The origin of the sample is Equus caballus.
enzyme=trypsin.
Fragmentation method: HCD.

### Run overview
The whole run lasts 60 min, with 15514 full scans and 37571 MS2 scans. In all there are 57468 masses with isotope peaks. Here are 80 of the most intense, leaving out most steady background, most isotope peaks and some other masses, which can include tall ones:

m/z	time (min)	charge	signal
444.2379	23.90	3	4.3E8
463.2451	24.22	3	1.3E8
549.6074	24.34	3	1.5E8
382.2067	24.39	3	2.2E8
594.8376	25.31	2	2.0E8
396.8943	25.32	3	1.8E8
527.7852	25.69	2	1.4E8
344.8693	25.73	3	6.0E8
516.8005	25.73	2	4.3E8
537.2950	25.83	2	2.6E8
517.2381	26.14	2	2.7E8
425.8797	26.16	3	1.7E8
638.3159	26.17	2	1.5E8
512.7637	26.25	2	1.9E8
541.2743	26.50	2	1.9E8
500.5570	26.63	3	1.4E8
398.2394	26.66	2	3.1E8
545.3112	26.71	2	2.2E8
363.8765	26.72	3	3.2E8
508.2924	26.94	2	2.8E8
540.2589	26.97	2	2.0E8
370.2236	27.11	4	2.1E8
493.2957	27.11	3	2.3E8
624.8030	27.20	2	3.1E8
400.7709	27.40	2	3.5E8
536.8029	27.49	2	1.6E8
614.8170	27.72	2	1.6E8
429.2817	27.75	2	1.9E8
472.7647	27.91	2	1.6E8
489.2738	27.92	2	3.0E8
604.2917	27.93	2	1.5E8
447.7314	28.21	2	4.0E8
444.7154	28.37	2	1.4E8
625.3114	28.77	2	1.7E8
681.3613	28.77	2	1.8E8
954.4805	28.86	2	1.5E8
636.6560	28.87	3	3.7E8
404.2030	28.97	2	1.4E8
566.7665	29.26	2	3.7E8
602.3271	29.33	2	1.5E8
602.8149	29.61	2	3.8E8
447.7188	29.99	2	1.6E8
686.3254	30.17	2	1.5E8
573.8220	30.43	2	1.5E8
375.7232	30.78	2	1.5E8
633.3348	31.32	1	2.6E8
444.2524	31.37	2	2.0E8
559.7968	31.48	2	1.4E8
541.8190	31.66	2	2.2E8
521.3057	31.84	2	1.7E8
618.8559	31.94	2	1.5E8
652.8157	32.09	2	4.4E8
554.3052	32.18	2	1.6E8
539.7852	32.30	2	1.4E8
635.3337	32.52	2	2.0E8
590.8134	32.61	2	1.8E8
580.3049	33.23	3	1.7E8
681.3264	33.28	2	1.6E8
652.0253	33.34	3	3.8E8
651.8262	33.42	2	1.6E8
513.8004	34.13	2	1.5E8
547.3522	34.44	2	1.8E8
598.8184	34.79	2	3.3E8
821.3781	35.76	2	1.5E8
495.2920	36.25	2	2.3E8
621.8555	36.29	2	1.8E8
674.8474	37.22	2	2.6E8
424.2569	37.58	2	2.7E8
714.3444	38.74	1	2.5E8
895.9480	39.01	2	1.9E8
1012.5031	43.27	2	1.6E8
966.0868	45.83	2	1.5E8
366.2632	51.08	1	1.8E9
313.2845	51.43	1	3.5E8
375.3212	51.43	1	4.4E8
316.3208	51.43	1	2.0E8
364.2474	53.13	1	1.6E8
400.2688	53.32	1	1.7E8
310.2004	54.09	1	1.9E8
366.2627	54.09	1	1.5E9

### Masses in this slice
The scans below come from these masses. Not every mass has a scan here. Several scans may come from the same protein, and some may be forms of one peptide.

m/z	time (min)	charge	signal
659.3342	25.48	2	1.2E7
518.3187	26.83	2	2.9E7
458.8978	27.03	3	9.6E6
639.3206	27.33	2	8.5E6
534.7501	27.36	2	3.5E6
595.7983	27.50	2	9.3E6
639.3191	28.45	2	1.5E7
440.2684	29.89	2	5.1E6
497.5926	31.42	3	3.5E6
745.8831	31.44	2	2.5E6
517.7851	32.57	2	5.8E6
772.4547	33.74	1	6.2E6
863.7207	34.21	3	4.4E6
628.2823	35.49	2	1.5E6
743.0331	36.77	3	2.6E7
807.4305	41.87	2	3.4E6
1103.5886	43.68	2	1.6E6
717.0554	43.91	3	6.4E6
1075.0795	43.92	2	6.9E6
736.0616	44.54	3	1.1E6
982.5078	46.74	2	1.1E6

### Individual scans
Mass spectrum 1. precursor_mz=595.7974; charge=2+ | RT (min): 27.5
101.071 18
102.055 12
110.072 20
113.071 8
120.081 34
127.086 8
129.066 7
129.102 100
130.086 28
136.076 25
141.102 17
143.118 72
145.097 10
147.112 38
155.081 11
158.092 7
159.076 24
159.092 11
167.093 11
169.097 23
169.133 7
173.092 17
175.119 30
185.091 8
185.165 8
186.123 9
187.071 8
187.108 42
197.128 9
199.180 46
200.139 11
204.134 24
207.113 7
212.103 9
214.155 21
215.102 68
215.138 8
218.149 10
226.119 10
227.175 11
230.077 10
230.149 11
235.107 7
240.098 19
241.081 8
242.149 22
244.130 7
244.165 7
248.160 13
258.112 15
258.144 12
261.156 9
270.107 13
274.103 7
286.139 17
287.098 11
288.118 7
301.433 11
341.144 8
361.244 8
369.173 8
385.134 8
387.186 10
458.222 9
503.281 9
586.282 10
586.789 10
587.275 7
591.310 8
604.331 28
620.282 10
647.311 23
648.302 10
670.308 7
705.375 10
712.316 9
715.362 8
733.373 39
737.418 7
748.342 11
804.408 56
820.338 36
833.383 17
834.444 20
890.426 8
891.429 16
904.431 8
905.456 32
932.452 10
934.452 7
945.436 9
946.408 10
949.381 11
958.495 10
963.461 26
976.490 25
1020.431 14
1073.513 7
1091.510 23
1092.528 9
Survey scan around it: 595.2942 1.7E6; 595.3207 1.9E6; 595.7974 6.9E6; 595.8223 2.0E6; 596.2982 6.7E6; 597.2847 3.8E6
Labelled peaks: 129.102 is y1-H2O | 215.102 is b2 | 804.408 is y7 | 187.108 is a2 | 733.373 is y6 | 147.112 is y1 | 905.456 is y8 | 604.331 is y5 | 130.086 is y1-NH3 | 976.490 is y9 | 1091.510 is y10 | 286.139 is b3 | 270.107 is int(DAT-H2O) | 258.144 is a3 | 102.055 is imm(E) | 200.139 is y2-H2O | 586.789 is precursor-H2O^2 | 218.149 is y2 | 226.119 is int(ATA-H2O) | 387.186 is b4 | 458.222 is b5 | 503.281 is y4 | 369.173 is b4-H2O | 715.362 is y6-H2O | 244.130 is int(ATA) | 288.118 is int(DAT) | 670.308 is b7-H2O | 1073.513 is y10-H2O
Top hit: VDATAETD[Carbamidomethyl]LAK
Posterior probability: 0.75
Other possibilities: none in contention

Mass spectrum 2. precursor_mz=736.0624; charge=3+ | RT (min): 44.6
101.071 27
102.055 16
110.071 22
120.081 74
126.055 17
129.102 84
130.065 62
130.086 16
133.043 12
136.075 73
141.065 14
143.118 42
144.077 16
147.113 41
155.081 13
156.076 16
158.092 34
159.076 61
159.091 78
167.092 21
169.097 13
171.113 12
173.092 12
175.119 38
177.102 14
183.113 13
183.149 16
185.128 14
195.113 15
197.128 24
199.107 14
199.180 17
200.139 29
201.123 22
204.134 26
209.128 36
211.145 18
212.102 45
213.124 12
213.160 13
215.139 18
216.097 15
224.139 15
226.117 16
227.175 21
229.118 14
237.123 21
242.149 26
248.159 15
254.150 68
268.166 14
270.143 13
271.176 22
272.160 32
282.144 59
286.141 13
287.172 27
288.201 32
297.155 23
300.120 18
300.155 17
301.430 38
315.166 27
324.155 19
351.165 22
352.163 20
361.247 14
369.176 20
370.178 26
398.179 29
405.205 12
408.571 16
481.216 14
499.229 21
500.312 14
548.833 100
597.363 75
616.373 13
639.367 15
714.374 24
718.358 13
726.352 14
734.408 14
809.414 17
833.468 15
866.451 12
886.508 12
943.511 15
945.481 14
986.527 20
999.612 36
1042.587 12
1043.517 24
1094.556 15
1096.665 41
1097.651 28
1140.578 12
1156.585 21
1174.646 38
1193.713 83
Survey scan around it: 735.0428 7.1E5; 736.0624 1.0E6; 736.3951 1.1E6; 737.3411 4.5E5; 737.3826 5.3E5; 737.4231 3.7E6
Labelled peaks: 548.833 is y10^2 | 129.102 is y1-H2O | 1193.713 is y11 | 159.091 is imm(W) | 597.363 is y11^2 | 159.076 is a1 | 282.144 is b2-H2O | 147.113 is y1 | 1096.665 is y10 | 999.612 is y9 | 272.160 is a2 | 101.071 is imm(Q) | 499.229 is int(PNWT) | 369.176 is b3-H2O | 324.155 is int(PPE) | 300.155 is b2 | 102.055 is imm(E) | 130.086 is y1-NH3 | 639.367 is y12-NH3^2 | 248.159 is y2 | 726.352 is b6 | 361.247 is y3 | 500.312 is y9^2
Top hit: E[Carbamidomethyl]ISQPNWTPPPEVTLVLTK
Posterior probability: 0.20
Other possibilities: [Carbamidomethyl]-EISQPNWTPPPEVTLVLTK (prob. 0.15)
These differ only in where the modification sits.

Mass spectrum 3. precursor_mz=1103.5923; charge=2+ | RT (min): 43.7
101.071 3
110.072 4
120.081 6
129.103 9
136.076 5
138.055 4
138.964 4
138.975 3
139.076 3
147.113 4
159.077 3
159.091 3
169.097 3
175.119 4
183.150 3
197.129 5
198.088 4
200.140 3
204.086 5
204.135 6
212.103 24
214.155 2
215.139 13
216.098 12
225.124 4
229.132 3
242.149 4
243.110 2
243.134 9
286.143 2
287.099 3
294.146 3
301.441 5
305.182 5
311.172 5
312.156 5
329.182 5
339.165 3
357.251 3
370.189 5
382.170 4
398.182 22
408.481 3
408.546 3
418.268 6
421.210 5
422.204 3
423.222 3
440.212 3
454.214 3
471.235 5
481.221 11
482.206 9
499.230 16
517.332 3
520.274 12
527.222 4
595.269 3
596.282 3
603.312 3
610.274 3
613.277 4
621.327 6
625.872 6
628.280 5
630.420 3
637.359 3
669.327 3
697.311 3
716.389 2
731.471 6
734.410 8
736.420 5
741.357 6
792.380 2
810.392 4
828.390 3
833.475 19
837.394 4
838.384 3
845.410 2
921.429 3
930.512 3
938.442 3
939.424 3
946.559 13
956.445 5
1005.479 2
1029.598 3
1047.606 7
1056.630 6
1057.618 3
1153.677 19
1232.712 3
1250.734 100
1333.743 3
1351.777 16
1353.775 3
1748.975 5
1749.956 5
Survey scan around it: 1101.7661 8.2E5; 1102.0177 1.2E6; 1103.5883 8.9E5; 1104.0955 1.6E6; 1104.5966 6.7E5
Labelled peaks: nothing assigned
Top hit: no peptide assigned

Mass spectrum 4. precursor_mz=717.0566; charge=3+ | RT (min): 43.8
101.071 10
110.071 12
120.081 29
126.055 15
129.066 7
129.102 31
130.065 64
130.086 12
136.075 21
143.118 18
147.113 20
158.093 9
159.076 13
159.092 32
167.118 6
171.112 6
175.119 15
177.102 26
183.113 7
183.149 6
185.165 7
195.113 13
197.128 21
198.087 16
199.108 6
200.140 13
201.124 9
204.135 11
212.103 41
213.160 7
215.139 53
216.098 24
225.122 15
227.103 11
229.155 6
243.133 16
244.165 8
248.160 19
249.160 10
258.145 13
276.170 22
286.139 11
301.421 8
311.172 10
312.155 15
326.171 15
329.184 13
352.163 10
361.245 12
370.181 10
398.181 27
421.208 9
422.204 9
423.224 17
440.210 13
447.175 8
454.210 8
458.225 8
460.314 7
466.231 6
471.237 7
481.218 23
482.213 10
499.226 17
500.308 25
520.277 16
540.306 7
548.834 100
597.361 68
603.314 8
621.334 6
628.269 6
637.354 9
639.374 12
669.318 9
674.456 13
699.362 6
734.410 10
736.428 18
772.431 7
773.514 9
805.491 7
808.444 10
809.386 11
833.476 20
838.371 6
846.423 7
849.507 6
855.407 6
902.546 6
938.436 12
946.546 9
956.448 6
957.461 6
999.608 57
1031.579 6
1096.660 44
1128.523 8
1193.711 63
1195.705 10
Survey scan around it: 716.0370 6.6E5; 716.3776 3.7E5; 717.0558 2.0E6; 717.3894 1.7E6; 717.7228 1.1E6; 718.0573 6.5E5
Labelled peaks: 548.834 is y10^2 | 597.361 is y11^2 | 1193.711 is y11 | 999.608 is y9 | 215.139 is a2 | 1096.660 is y10 | 212.103 is int(PN) | 159.092 is imm(W) | 129.102 is y1-H2O | 398.181 is int(PNW) | 500.308 is y9^2 | 216.098 is int(SQ) | 147.113 is y1 | 248.160 is y2 | 499.226 is int(PNWT) | 423.224 is int(PPEV) | 198.087 is int(SQ-H2O) | 243.133 is b2 | 520.277 is int(PPPEV) | 326.171 is int(PEV) | 312.155 is b3-H2O | 225.122 is b2-H2O | 195.113 is int(PP) | 440.210 is b4-H2O | 329.184 is int(ISQ) | 130.086 is y1-NH3 | 361.245 is y3 | 938.436 is b8-H2O | 639.374 is y12-NH3^2 | 227.103 is int(PE) | 311.172 is int(ISQ-H2O) | 101.071 is imm(Q) | 669.318 is b6 | 637.354 is int(PPEVTL) | 201.124 is int(IS) | 773.514 is y7 | 421.208 is int(PPPE) | 458.225 is b4 | 540.306 is int(PEVTL) | 185.165 is int(LV-CO) | 183.113 is int(IS-H2O) | 460.314 is y4 | 213.160 is int(LV) | 199.108 is int(TP) | 855.407 is b7 | 167.118 is int(PP-CO) | 171.112 is int(TP-CO) | 956.448 is b8 | 838.371 is b7-NH3
Top hit: EISQPNWTPPPEVTLVLTK
Posterior probability: 0.99
Other possibilities: none in contention

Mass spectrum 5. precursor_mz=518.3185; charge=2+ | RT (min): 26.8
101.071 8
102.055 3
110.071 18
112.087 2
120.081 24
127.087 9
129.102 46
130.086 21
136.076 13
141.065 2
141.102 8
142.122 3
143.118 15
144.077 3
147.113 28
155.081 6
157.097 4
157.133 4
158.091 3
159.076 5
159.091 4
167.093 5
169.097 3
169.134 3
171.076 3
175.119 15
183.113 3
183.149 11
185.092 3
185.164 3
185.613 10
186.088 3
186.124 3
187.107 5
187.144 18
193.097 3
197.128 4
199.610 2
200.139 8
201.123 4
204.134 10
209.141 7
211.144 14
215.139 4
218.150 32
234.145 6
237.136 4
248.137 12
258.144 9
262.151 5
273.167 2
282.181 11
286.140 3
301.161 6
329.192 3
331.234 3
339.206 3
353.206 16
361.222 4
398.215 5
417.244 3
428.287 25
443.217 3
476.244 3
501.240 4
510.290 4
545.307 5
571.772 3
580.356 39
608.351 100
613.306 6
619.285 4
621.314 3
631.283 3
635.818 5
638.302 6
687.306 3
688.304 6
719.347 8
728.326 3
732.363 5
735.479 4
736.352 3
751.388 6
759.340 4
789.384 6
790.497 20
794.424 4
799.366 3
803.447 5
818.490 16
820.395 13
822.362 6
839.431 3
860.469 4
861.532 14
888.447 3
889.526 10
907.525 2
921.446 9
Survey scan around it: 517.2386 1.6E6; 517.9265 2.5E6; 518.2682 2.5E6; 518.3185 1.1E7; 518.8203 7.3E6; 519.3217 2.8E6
Labelled peaks: 608.351 is b5 | 129.102 is y1-H2O | 580.356 is a5 | 218.150 is y2 | 147.113 is y1 | 428.287 is y4 | 130.086 is y1-NH3 | 790.497 is a7 | 818.490 is b7 | 353.206 is b6^2 | 861.532 is a8 | 248.137 is b4^2 | 282.181 is int(PLA) | 889.526 is b8 | 200.139 is y2-H2O | 301.161 is b2 | 398.215 is b3 | 735.479 is y7 | 201.123 is y2-NH3 | 331.234 is y3 | 112.087 is imm(R-NH3) | 273.167 is a2
Top hit: [Carbamidomethyl]-RSPPIPLAK
Posterior probability: 0.65
Other possibilities: none in contention

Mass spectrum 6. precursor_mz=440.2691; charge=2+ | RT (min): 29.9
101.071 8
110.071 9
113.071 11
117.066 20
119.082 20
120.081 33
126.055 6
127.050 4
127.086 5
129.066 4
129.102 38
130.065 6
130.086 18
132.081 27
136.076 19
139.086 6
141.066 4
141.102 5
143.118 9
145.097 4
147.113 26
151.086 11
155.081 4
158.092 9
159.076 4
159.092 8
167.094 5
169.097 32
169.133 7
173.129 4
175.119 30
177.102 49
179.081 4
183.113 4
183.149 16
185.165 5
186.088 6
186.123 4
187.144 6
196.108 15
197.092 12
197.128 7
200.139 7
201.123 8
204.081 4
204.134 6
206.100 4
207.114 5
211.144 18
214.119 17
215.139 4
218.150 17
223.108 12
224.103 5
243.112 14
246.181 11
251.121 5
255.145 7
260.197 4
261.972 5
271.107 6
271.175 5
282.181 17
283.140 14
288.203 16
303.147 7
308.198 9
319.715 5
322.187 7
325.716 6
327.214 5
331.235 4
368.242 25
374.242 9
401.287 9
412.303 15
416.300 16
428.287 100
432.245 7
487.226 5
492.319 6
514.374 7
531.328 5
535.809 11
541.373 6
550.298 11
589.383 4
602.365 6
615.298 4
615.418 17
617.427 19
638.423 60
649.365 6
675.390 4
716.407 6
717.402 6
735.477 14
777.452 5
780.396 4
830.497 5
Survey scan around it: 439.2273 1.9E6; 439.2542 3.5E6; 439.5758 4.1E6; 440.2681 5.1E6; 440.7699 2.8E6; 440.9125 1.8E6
Labelled peaks: 428.287 is y4 | 638.423 is y6 | 129.102 is y1-H2O | 147.113 is y1 | 368.242 is y7^2 | 117.066 is a1 | 130.086 is y1-NH3 | 214.119 is a2 | 218.150 is y2 | 282.181 is int(PLA) | 735.477 is y7 | 308.198 is int(PPI) | 201.123 is y2-NH3 | 200.139 is y2-H2O | 492.319 is int(PIPLA) | 541.373 is y5 | 319.715 is y6^2 | 224.103 is b2-H2O | 331.235 is y3
Top hit: [Carbamidomethyl]-SPPIPLAK
Posterior probability: 0.90
Other possibilities: none in contention

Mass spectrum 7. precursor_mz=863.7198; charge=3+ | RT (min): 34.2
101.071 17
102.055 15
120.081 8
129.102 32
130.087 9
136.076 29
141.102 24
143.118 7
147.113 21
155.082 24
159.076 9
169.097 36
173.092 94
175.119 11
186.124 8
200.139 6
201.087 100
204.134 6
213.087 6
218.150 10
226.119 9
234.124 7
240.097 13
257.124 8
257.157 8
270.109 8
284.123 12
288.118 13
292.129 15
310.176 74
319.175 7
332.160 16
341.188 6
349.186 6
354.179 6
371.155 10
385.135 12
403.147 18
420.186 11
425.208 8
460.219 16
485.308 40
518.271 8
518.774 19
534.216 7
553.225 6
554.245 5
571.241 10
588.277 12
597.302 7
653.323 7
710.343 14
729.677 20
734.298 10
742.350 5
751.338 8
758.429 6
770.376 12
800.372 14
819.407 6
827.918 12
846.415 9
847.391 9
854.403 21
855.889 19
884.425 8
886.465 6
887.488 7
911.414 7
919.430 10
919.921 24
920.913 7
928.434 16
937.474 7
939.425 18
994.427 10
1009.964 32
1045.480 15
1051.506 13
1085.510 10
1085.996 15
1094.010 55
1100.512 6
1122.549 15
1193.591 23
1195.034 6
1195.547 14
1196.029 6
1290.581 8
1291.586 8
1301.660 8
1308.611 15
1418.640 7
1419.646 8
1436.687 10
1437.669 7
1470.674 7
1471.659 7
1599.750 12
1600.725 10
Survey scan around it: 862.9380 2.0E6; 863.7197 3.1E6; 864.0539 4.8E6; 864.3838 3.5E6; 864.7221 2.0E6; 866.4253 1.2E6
Labelled peaks: 201.087 is b2 | 173.092 is a2 | 310.176 is y2 | 1094.010 is y18^2 | 169.097 is int(PA) | 129.102 is y1-H2O | 1009.964 is y16^2 | 136.076 is imm(Y) | 919.921 is y15-NH3^2 | 141.102 is int(PA-CO) | 1193.591 is y10 | 147.113 is y1 | 855.889 is y14-NH3^2 | 403.147 is b4 | 101.071 is imm(Q) | 332.160 is int(PAY) | 928.434 is y15^2 | 460.219 is int(PAYQ) | 1122.549 is y9 | 1045.480 is y17^2 | 102.055 is imm(E) | 292.129 is int(YQ) | 1308.611 is y11 | 710.343 is y5 | 800.372 is y13^2 | 1051.506 is y8 | 288.118 is b3 | 588.277 is int(PAYQQ) | 385.135 is b4-H2O | 1599.750 is y13 | 284.123 is int(DPA) | 420.186 is int(YQQ) | 1085.510 is y18-NH3^2 | 919.430 is y15-H2O^2 | 1436.687 is y12 | 571.241 is b6 | 371.155 is int(SDPA) | 734.298 is b7 | 130.087 is y1-NH3 | 1291.586 is y11-NH3 | 425.208 is y3 | 270.109 is b3-H2O | 257.124 is int(QQ) | 1419.646 is y12-NH3 | 751.338 is int(PAYQQY) | 937.474 is y7 | 597.302 is y10^2 | 213.087 is int(DP) | 553.225 is b6-H2O | 1195.034 is y20^2 | 554.245 is y4
Top hit: AESDPAYQQYQDAANNLREDYK
Posterior probability: 0.99
Other possibilities: none in contention

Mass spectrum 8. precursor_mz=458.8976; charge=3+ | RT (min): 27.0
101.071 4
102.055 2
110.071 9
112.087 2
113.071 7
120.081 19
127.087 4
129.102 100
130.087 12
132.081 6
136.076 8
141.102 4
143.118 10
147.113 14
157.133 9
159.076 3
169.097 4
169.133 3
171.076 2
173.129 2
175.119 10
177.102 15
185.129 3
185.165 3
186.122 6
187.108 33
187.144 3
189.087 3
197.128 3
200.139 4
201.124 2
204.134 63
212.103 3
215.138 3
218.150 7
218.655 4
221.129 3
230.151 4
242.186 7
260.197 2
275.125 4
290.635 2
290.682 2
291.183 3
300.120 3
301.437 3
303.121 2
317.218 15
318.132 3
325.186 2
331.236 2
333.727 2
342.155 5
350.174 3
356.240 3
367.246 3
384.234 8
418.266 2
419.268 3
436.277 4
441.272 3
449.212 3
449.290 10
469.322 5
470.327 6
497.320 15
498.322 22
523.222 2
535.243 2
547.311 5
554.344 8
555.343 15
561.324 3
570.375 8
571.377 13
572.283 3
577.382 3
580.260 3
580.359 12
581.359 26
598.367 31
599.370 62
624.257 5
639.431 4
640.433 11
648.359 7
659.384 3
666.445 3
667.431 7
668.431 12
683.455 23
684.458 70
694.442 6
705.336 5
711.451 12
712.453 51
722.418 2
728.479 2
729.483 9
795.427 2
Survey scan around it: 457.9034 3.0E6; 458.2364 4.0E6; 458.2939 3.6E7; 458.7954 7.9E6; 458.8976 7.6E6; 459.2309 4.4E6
Labelled peaks: 129.102 is y1-H2O | 120.081 is imm(F) | 147.113 is y1 | 130.087 is y1-NH3 | 110.071 is imm(H) | 648.359 is y6 | 218.150 is y2 | 342.155 is b2 | 200.139 is y2-H2O | 561.324 is y5 | 580.260 is b4 | 102.055 is imm(E) | 201.124 is y2-NH3 | 290.635 is b4^2 | 795.427 is y7 | 331.236 is y3
Top hit: FH[Carbamidomethyl]HTFSTEIAK
Posterior probability: 0.35
Other possibilities: none in contention

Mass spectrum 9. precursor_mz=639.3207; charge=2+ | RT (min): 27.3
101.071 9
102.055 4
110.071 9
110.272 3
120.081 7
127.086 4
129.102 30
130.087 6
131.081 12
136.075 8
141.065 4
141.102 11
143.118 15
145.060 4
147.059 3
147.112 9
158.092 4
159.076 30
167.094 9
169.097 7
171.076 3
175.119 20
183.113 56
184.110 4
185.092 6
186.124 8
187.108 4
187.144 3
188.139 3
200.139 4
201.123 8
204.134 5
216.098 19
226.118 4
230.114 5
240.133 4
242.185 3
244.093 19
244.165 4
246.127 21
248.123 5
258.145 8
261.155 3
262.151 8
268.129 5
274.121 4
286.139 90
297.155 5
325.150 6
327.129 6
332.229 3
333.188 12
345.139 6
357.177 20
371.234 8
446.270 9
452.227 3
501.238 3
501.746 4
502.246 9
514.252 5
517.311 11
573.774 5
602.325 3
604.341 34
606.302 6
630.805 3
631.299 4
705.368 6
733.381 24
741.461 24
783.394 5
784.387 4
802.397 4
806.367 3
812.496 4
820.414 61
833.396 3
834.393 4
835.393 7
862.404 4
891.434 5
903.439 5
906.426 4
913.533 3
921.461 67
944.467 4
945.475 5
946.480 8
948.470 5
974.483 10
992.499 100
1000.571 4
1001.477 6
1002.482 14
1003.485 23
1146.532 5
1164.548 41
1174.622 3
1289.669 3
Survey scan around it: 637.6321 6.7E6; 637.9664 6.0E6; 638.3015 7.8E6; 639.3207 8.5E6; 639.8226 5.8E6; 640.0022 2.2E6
Labelled peaks: 992.499 is y10 | 286.139 is b2 | 921.461 is y9 | 820.414 is y8 | 1164.548 is y11 | 604.341 is y6 | 159.076 is int(SA) | 733.381 is y7 | 357.177 is b3 | 175.119 is y1 | 216.098 is int(D[Carbamidomethyl]A-CO) | 244.093 is int(D[Carbamidomethyl]A) | 333.188 is y3 | 131.081 is int(SA-CO) | 517.311 is y5 | 974.483 is y10-H2O | 446.270 is y4 | 262.151 is y2 | 258.145 is a2 | 327.129 is int(D[Carbamidomethyl]AT-H2O) | 345.139 is int(D[Carbamidomethyl]AT) | 268.129 is b2-H2O | 1146.532 is y11-H2O | 573.774 is y11-H2O^2 | 158.092 is y1-NH3 | 141.065 is int(SA-H2O) | 102.055 is imm(E) | 452.227 is y9-H2O^2 | 630.805 is precursor-NH3^2
Top hit: ID[Carbamidomethyl]ATSESALASR
Posterior probability: 0.90
Other possibilities: none in contention

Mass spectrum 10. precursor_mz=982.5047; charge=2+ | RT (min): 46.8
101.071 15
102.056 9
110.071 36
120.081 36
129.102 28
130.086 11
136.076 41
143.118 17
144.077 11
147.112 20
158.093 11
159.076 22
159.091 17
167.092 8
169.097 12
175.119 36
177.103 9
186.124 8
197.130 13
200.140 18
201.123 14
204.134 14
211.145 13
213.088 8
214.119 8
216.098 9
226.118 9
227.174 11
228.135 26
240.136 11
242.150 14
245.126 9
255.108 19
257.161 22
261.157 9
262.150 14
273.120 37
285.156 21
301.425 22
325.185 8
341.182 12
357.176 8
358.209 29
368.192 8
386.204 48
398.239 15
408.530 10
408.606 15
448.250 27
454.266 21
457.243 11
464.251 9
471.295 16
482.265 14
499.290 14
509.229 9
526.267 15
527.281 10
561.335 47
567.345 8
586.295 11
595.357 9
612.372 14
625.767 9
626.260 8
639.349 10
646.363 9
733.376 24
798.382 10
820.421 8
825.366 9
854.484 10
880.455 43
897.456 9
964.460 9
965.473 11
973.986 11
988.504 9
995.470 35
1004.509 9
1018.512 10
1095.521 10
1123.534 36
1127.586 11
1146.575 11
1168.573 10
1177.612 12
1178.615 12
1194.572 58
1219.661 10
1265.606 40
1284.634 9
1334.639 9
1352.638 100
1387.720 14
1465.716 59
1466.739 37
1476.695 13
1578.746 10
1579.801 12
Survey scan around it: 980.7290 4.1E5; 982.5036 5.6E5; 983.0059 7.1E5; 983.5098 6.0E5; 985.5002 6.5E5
Labelled peaks: 1352.638 is y13 | 1465.716 is y14 | 1194.572 is y11 | 386.204 is b4 | 561.335 is y5 | 880.455 is y8 | 1265.606 is y12 | 273.120 is b3 | 175.119 is y1 | 120.081 is imm(F) | 1123.534 is y10 | 995.470 is y9 | 358.209 is a4 | 448.250 is y4 | 228.135 is int(NL) | 733.376 is y7 | 159.076 is b2 | 255.108 is b3-H2O | 200.140 is int(NL-CO) | 471.295 is a5 | 101.071 is imm(Q) | 262.150 is y2 | 499.290 is b5 | 482.265 is b5-NH3 | 201.123 is int(LS) | 612.372 is b6 | 227.174 is int(LL) | 158.093 is y1-NH3 | 973.986 is precursor-NH3^2 | 216.098 is int(TN) | 245.126 is a3 | 1334.639 is y13-H2O | 368.192 is b4-H2O
Top hit: GTNLLLSAAQDFGDISVSR
Posterior probability: 0.99
Other possibilities: none in contention

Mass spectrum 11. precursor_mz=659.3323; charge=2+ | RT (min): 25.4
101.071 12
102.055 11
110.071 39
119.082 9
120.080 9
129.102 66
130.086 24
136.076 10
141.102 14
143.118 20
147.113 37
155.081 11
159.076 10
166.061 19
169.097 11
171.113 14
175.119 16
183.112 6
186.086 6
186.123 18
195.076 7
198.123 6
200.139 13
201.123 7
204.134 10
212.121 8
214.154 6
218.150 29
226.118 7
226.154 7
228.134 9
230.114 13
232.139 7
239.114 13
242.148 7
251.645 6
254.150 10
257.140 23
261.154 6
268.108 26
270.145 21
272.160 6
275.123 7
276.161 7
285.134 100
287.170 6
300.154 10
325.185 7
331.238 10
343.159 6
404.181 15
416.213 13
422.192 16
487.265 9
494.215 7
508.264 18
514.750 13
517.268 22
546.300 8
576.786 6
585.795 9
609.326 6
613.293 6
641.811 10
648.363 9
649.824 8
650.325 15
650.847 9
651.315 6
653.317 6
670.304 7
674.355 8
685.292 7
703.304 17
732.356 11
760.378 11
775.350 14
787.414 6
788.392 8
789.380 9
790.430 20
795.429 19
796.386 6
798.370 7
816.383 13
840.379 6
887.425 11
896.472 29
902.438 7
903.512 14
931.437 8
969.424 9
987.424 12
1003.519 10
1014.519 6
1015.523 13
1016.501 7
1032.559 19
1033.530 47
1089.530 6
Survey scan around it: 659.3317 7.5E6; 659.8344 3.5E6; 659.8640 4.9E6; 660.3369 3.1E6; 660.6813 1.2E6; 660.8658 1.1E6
Labelled peaks: 285.134 is b2 | 129.102 is y1-H2O | 1033.530 is y9 | 110.071 is imm(H) | 147.113 is y1 | 218.150 is y2 | 896.472 is y8 | 130.086 is y1-NH3 | 257.140 is a2 | 517.268 is y9^2 | 795.429 is y7 | 508.264 is y9-H2O^2 | 422.192 is b3 | 404.181 is b3-H2O | 650.325 is precursor-H2O^2 | 200.139 is y2-H2O | 1015.523 is y9-H2O | 239.114 is int(HT) | 987.424 is b8 | 102.055 is imm(E) | 331.238 is y3 | 969.424 is b8-H2O | 648.363 is y6 | 120.080 is imm(F) | 585.795 is y10^2 | 275.123 is int(HH) | 201.123 is y2-NH3 | 670.304 is b5 | 1016.501 is y9-NH3 | 494.215 is b8^2 | 840.379 is b7-H2O | 576.786 is y10-H2O^2 | 272.160 is y5-H2O^2
Top hit: FHHTFSTEIAK
Posterior probability: 0.99
Other possibilities: none in contention

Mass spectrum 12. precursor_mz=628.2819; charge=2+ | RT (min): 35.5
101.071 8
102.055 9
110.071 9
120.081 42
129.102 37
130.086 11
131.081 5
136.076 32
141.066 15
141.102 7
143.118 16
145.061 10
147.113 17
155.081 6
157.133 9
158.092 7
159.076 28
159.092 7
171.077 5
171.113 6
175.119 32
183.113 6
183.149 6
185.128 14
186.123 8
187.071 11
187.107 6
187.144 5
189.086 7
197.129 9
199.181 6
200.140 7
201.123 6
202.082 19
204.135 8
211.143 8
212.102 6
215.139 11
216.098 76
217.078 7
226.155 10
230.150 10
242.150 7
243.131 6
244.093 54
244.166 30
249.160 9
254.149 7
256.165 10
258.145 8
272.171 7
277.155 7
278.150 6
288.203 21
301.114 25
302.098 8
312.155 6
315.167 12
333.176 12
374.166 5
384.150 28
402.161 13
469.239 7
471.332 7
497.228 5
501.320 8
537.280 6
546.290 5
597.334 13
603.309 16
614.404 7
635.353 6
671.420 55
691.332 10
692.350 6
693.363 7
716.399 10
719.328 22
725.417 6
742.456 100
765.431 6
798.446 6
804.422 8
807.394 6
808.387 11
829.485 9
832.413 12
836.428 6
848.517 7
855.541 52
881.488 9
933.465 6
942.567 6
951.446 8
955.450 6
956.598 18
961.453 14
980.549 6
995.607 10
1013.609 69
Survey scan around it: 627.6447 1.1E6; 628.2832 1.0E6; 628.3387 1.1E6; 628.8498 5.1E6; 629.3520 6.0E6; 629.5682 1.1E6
Labelled peaks: 120.081 is imm(F) | 129.102 is y1-H2O | 159.076 is a2 | 301.114 is b3 | 147.113 is y1 | 315.167 is y3-H2O | 333.176 is y3 | 808.387 is y7 | 130.086 is y1-NH3 | 187.071 is b2 | 693.363 is y6 | 955.450 is y8
Top hit: DANFDNFVADK
Posterior probability: 0.90
Other possibilities: none in contention

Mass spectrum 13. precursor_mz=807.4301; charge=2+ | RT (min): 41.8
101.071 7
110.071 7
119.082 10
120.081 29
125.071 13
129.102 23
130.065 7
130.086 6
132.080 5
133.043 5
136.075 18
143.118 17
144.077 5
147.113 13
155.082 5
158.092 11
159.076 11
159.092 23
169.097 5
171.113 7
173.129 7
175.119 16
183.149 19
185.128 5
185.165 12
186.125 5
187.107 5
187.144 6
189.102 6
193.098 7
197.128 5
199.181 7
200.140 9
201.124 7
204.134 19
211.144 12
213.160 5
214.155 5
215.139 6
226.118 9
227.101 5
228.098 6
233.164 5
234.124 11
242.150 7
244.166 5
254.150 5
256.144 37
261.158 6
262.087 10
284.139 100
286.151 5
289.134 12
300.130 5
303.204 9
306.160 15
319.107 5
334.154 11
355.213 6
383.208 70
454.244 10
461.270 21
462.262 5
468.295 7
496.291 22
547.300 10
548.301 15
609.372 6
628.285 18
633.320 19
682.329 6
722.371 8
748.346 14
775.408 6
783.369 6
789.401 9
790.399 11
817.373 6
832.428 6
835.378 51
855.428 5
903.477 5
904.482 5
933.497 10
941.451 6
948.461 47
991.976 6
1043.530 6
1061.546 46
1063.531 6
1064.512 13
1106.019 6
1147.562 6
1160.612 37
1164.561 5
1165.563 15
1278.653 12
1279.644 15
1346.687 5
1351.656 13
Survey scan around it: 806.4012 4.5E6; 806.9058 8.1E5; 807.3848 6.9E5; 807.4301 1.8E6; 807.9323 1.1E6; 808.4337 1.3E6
Labelled peaks: 383.208 is int(VPW) | 835.378 is y9 | 948.461 is y10 | 1061.546 is y11 | 1160.612 is y12 | 129.102 is y1-H2O | 159.092 is imm(W) | 496.291 is int(PWVI) | 461.270 is y5 | 633.320 is y7 | 204.134 is y2 | 143.118 is a2 | 748.346 is y8 | 147.113 is y1 | 454.244 is b4 | 303.204 is y3 | 722.371 is y14^2 | 171.113 is b2 | 1043.530 is y11-H2O | 130.086 is y1-NH3 | 609.372 is int(PWVIL) | 817.373 is y9-H2O | 1346.687 is y13 | 186.125 is y2-H2O | 187.107 is y2-NH3
Top hit: AVPWVILSDGDGTVGK
Posterior probability: 0.99
Other possibilities: none in contention

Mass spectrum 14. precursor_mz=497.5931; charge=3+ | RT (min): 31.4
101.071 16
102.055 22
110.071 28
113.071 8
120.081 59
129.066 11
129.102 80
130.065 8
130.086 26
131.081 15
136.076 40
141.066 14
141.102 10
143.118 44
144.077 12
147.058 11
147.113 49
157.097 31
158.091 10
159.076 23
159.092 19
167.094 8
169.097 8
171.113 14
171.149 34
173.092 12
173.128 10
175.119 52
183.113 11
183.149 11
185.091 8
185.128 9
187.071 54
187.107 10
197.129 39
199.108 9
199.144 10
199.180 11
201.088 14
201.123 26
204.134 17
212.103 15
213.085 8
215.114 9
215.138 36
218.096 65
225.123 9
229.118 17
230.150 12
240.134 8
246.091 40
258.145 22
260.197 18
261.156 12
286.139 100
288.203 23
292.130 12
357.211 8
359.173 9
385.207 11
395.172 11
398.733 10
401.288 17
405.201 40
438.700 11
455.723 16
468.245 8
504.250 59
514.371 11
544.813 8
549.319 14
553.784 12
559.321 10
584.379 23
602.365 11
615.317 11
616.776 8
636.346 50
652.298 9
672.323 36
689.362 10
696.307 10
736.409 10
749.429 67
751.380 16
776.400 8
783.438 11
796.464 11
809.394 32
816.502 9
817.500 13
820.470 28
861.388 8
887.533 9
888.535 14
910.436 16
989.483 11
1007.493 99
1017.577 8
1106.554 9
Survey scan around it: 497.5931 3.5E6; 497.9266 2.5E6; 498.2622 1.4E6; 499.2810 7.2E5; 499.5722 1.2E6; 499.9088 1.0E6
Labelled peaks: 286.139 is b3 | 1007.493 is y9 | 129.102 is a2 | 120.081 is imm(F) | 504.250 is y9^2 | 147.113 is y1 | 405.201 is y7^2 | 809.394 is y7 | 157.097 is b2 | 110.071 is imm(H) | 130.086 is y1-NH3 | 102.055 is imm(E) | 258.145 is a3 | 455.723 is y8^2 | 910.436 is y8 | 292.130 is int(GFS) | 553.784 is y10^2 | 385.207 is b4 | 989.483 is y9-H2O | 615.317 is y5 | 1106.554 is y10 | 468.245 is y4 | 357.211 is a4
Top hit: VGEVVPTHGFSSFK
Posterior probability: 0.99
Other possibilities: none in contention

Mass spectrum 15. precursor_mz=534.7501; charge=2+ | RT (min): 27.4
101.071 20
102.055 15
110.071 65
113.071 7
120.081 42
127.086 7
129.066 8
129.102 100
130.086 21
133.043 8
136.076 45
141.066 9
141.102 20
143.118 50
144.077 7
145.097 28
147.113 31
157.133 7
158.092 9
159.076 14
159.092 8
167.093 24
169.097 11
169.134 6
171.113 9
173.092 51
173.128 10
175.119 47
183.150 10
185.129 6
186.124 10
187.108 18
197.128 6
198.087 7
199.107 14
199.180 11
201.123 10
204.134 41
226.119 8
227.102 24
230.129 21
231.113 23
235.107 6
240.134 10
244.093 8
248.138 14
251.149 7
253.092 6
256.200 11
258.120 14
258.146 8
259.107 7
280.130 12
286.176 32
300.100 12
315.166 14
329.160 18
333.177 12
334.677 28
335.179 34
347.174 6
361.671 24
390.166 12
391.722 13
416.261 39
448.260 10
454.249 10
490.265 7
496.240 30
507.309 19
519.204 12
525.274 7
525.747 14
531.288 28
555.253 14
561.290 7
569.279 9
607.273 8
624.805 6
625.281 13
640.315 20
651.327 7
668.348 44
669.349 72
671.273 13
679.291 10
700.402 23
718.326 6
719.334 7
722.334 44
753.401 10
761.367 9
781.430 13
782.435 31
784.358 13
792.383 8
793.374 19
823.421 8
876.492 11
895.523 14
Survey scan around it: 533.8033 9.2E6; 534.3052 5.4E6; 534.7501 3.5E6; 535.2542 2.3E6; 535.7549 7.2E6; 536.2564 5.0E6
Labelled peaks: 129.102 is y1-H2O | 136.076 is imm(Y) | 722.334 is y5 | 120.081 is imm(F) | 147.113 is y1 | 496.240 is y3 | 361.671 is y5^2 | 130.086 is y1-NH3 | 101.071 is a1 | 793.374 is y6 | 329.160 is b3-H2O | 102.055 is imm(E) | 248.138 is a2 | 315.166 is y2-H2O | 258.120 is b2-H2O | 555.253 is b5-H2O | 525.747 is precursor-H2O^2 | 625.281 is y4 | 333.177 is y2 | 390.166 is int(PEY) | 607.273 is y4-H2O | 259.107 is b2-NH3 | 718.326 is b6-H2O | 347.174 is b3
Top hit: QFAPEYE[Carbamidomethyl]K
Posterior probability: 0.70
Other possibilities: QFAPEYEK[Carbamidomethyl] (prob. 0.05)
These differ only in where the modification sits.

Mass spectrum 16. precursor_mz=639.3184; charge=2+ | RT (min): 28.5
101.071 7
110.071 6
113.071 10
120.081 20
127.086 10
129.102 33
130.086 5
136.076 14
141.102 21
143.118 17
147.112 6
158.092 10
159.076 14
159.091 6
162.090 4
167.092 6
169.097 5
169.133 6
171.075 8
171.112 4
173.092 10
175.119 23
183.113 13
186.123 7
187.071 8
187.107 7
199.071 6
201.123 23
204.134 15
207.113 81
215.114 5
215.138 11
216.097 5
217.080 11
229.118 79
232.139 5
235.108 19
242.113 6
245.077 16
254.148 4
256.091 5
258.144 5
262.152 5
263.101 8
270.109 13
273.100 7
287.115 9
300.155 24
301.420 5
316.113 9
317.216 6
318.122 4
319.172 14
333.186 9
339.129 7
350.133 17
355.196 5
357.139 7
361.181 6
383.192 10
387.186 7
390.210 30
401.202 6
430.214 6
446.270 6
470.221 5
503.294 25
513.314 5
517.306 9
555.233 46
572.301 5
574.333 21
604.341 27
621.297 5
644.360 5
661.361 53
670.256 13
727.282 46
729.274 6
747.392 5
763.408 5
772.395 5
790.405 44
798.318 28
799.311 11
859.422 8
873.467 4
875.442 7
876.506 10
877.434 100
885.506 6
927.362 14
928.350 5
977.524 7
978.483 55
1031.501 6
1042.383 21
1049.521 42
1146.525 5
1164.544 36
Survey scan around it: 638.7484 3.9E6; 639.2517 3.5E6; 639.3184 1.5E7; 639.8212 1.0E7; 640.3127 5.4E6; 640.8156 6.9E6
Labelled peaks: nothing assigned
Top hit: not identified

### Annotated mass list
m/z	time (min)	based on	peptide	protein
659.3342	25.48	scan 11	FHHTFSTEIAK	PDIA4
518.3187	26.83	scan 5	[Carbamidomethyl]-RSPPIPLAK (uncertain)	PDIA4, if the peptide is right
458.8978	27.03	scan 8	FH[Carbamidomethyl]HTFSTEIAK (only a guess)	PDIA4, if the peptide is right
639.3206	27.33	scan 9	ID[Carbamidomethyl]ATSESALASR	PDIA4
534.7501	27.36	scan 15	QFAPEYE[Carbamidomethyl]K (uncertain)	PDIA4, if the peptide is right
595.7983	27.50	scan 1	VDATAETD[Carbamidomethyl]LAK (uncertain)	PDIA4, if the peptide is right
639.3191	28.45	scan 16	unknown	-
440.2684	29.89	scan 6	[Carbamidomethyl]-SPPIPLAK	PDIA4
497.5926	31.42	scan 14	VGEVVPTHGFSSFK	CANT1
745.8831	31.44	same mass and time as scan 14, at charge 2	VGEVVPTHGFSSFK	CANT1
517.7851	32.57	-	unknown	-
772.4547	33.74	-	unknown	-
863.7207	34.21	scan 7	AESDPAYQQYQDAANNLREDYK	PDIA4
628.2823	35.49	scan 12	DANFDNFVADK	PDIA4
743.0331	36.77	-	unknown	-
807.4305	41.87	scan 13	AVPWVILSDGDGTVGK	CANT1
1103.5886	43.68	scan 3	unknown	-
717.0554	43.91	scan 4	EISQPNWTPPPEVTLVLTK	PDIA4
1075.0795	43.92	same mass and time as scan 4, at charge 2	EISQPNWTPPPEVTLVLTK	PDIA4
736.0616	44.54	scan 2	E[Carbamidomethyl]ISQPNWTPPPEVTLVLTK (only a guess)	PDIA4, if the peptide is right
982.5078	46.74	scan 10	GTNLLLSAAQDFGDISVSR	CANT1

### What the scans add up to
- Scans 4, 6, 7, 9, 11 and 12: 6 peptides of Protein disulfide-isomerase (PDIA4, F6WGL8). These scans cover residues 672-682, 723-734, 769-787, 830-837 and 917-949 of its 1248 residues. Scans 1, 2, 5, 8 and 15 may belong here too.
- Scans 10, 13 and 14: 3 peptides of Soluble calcium-activated nucleotidase 1 (CANT1, A0A3Q2IF61). These scans cover residues 229-244 and 350-382 of its 435 residues.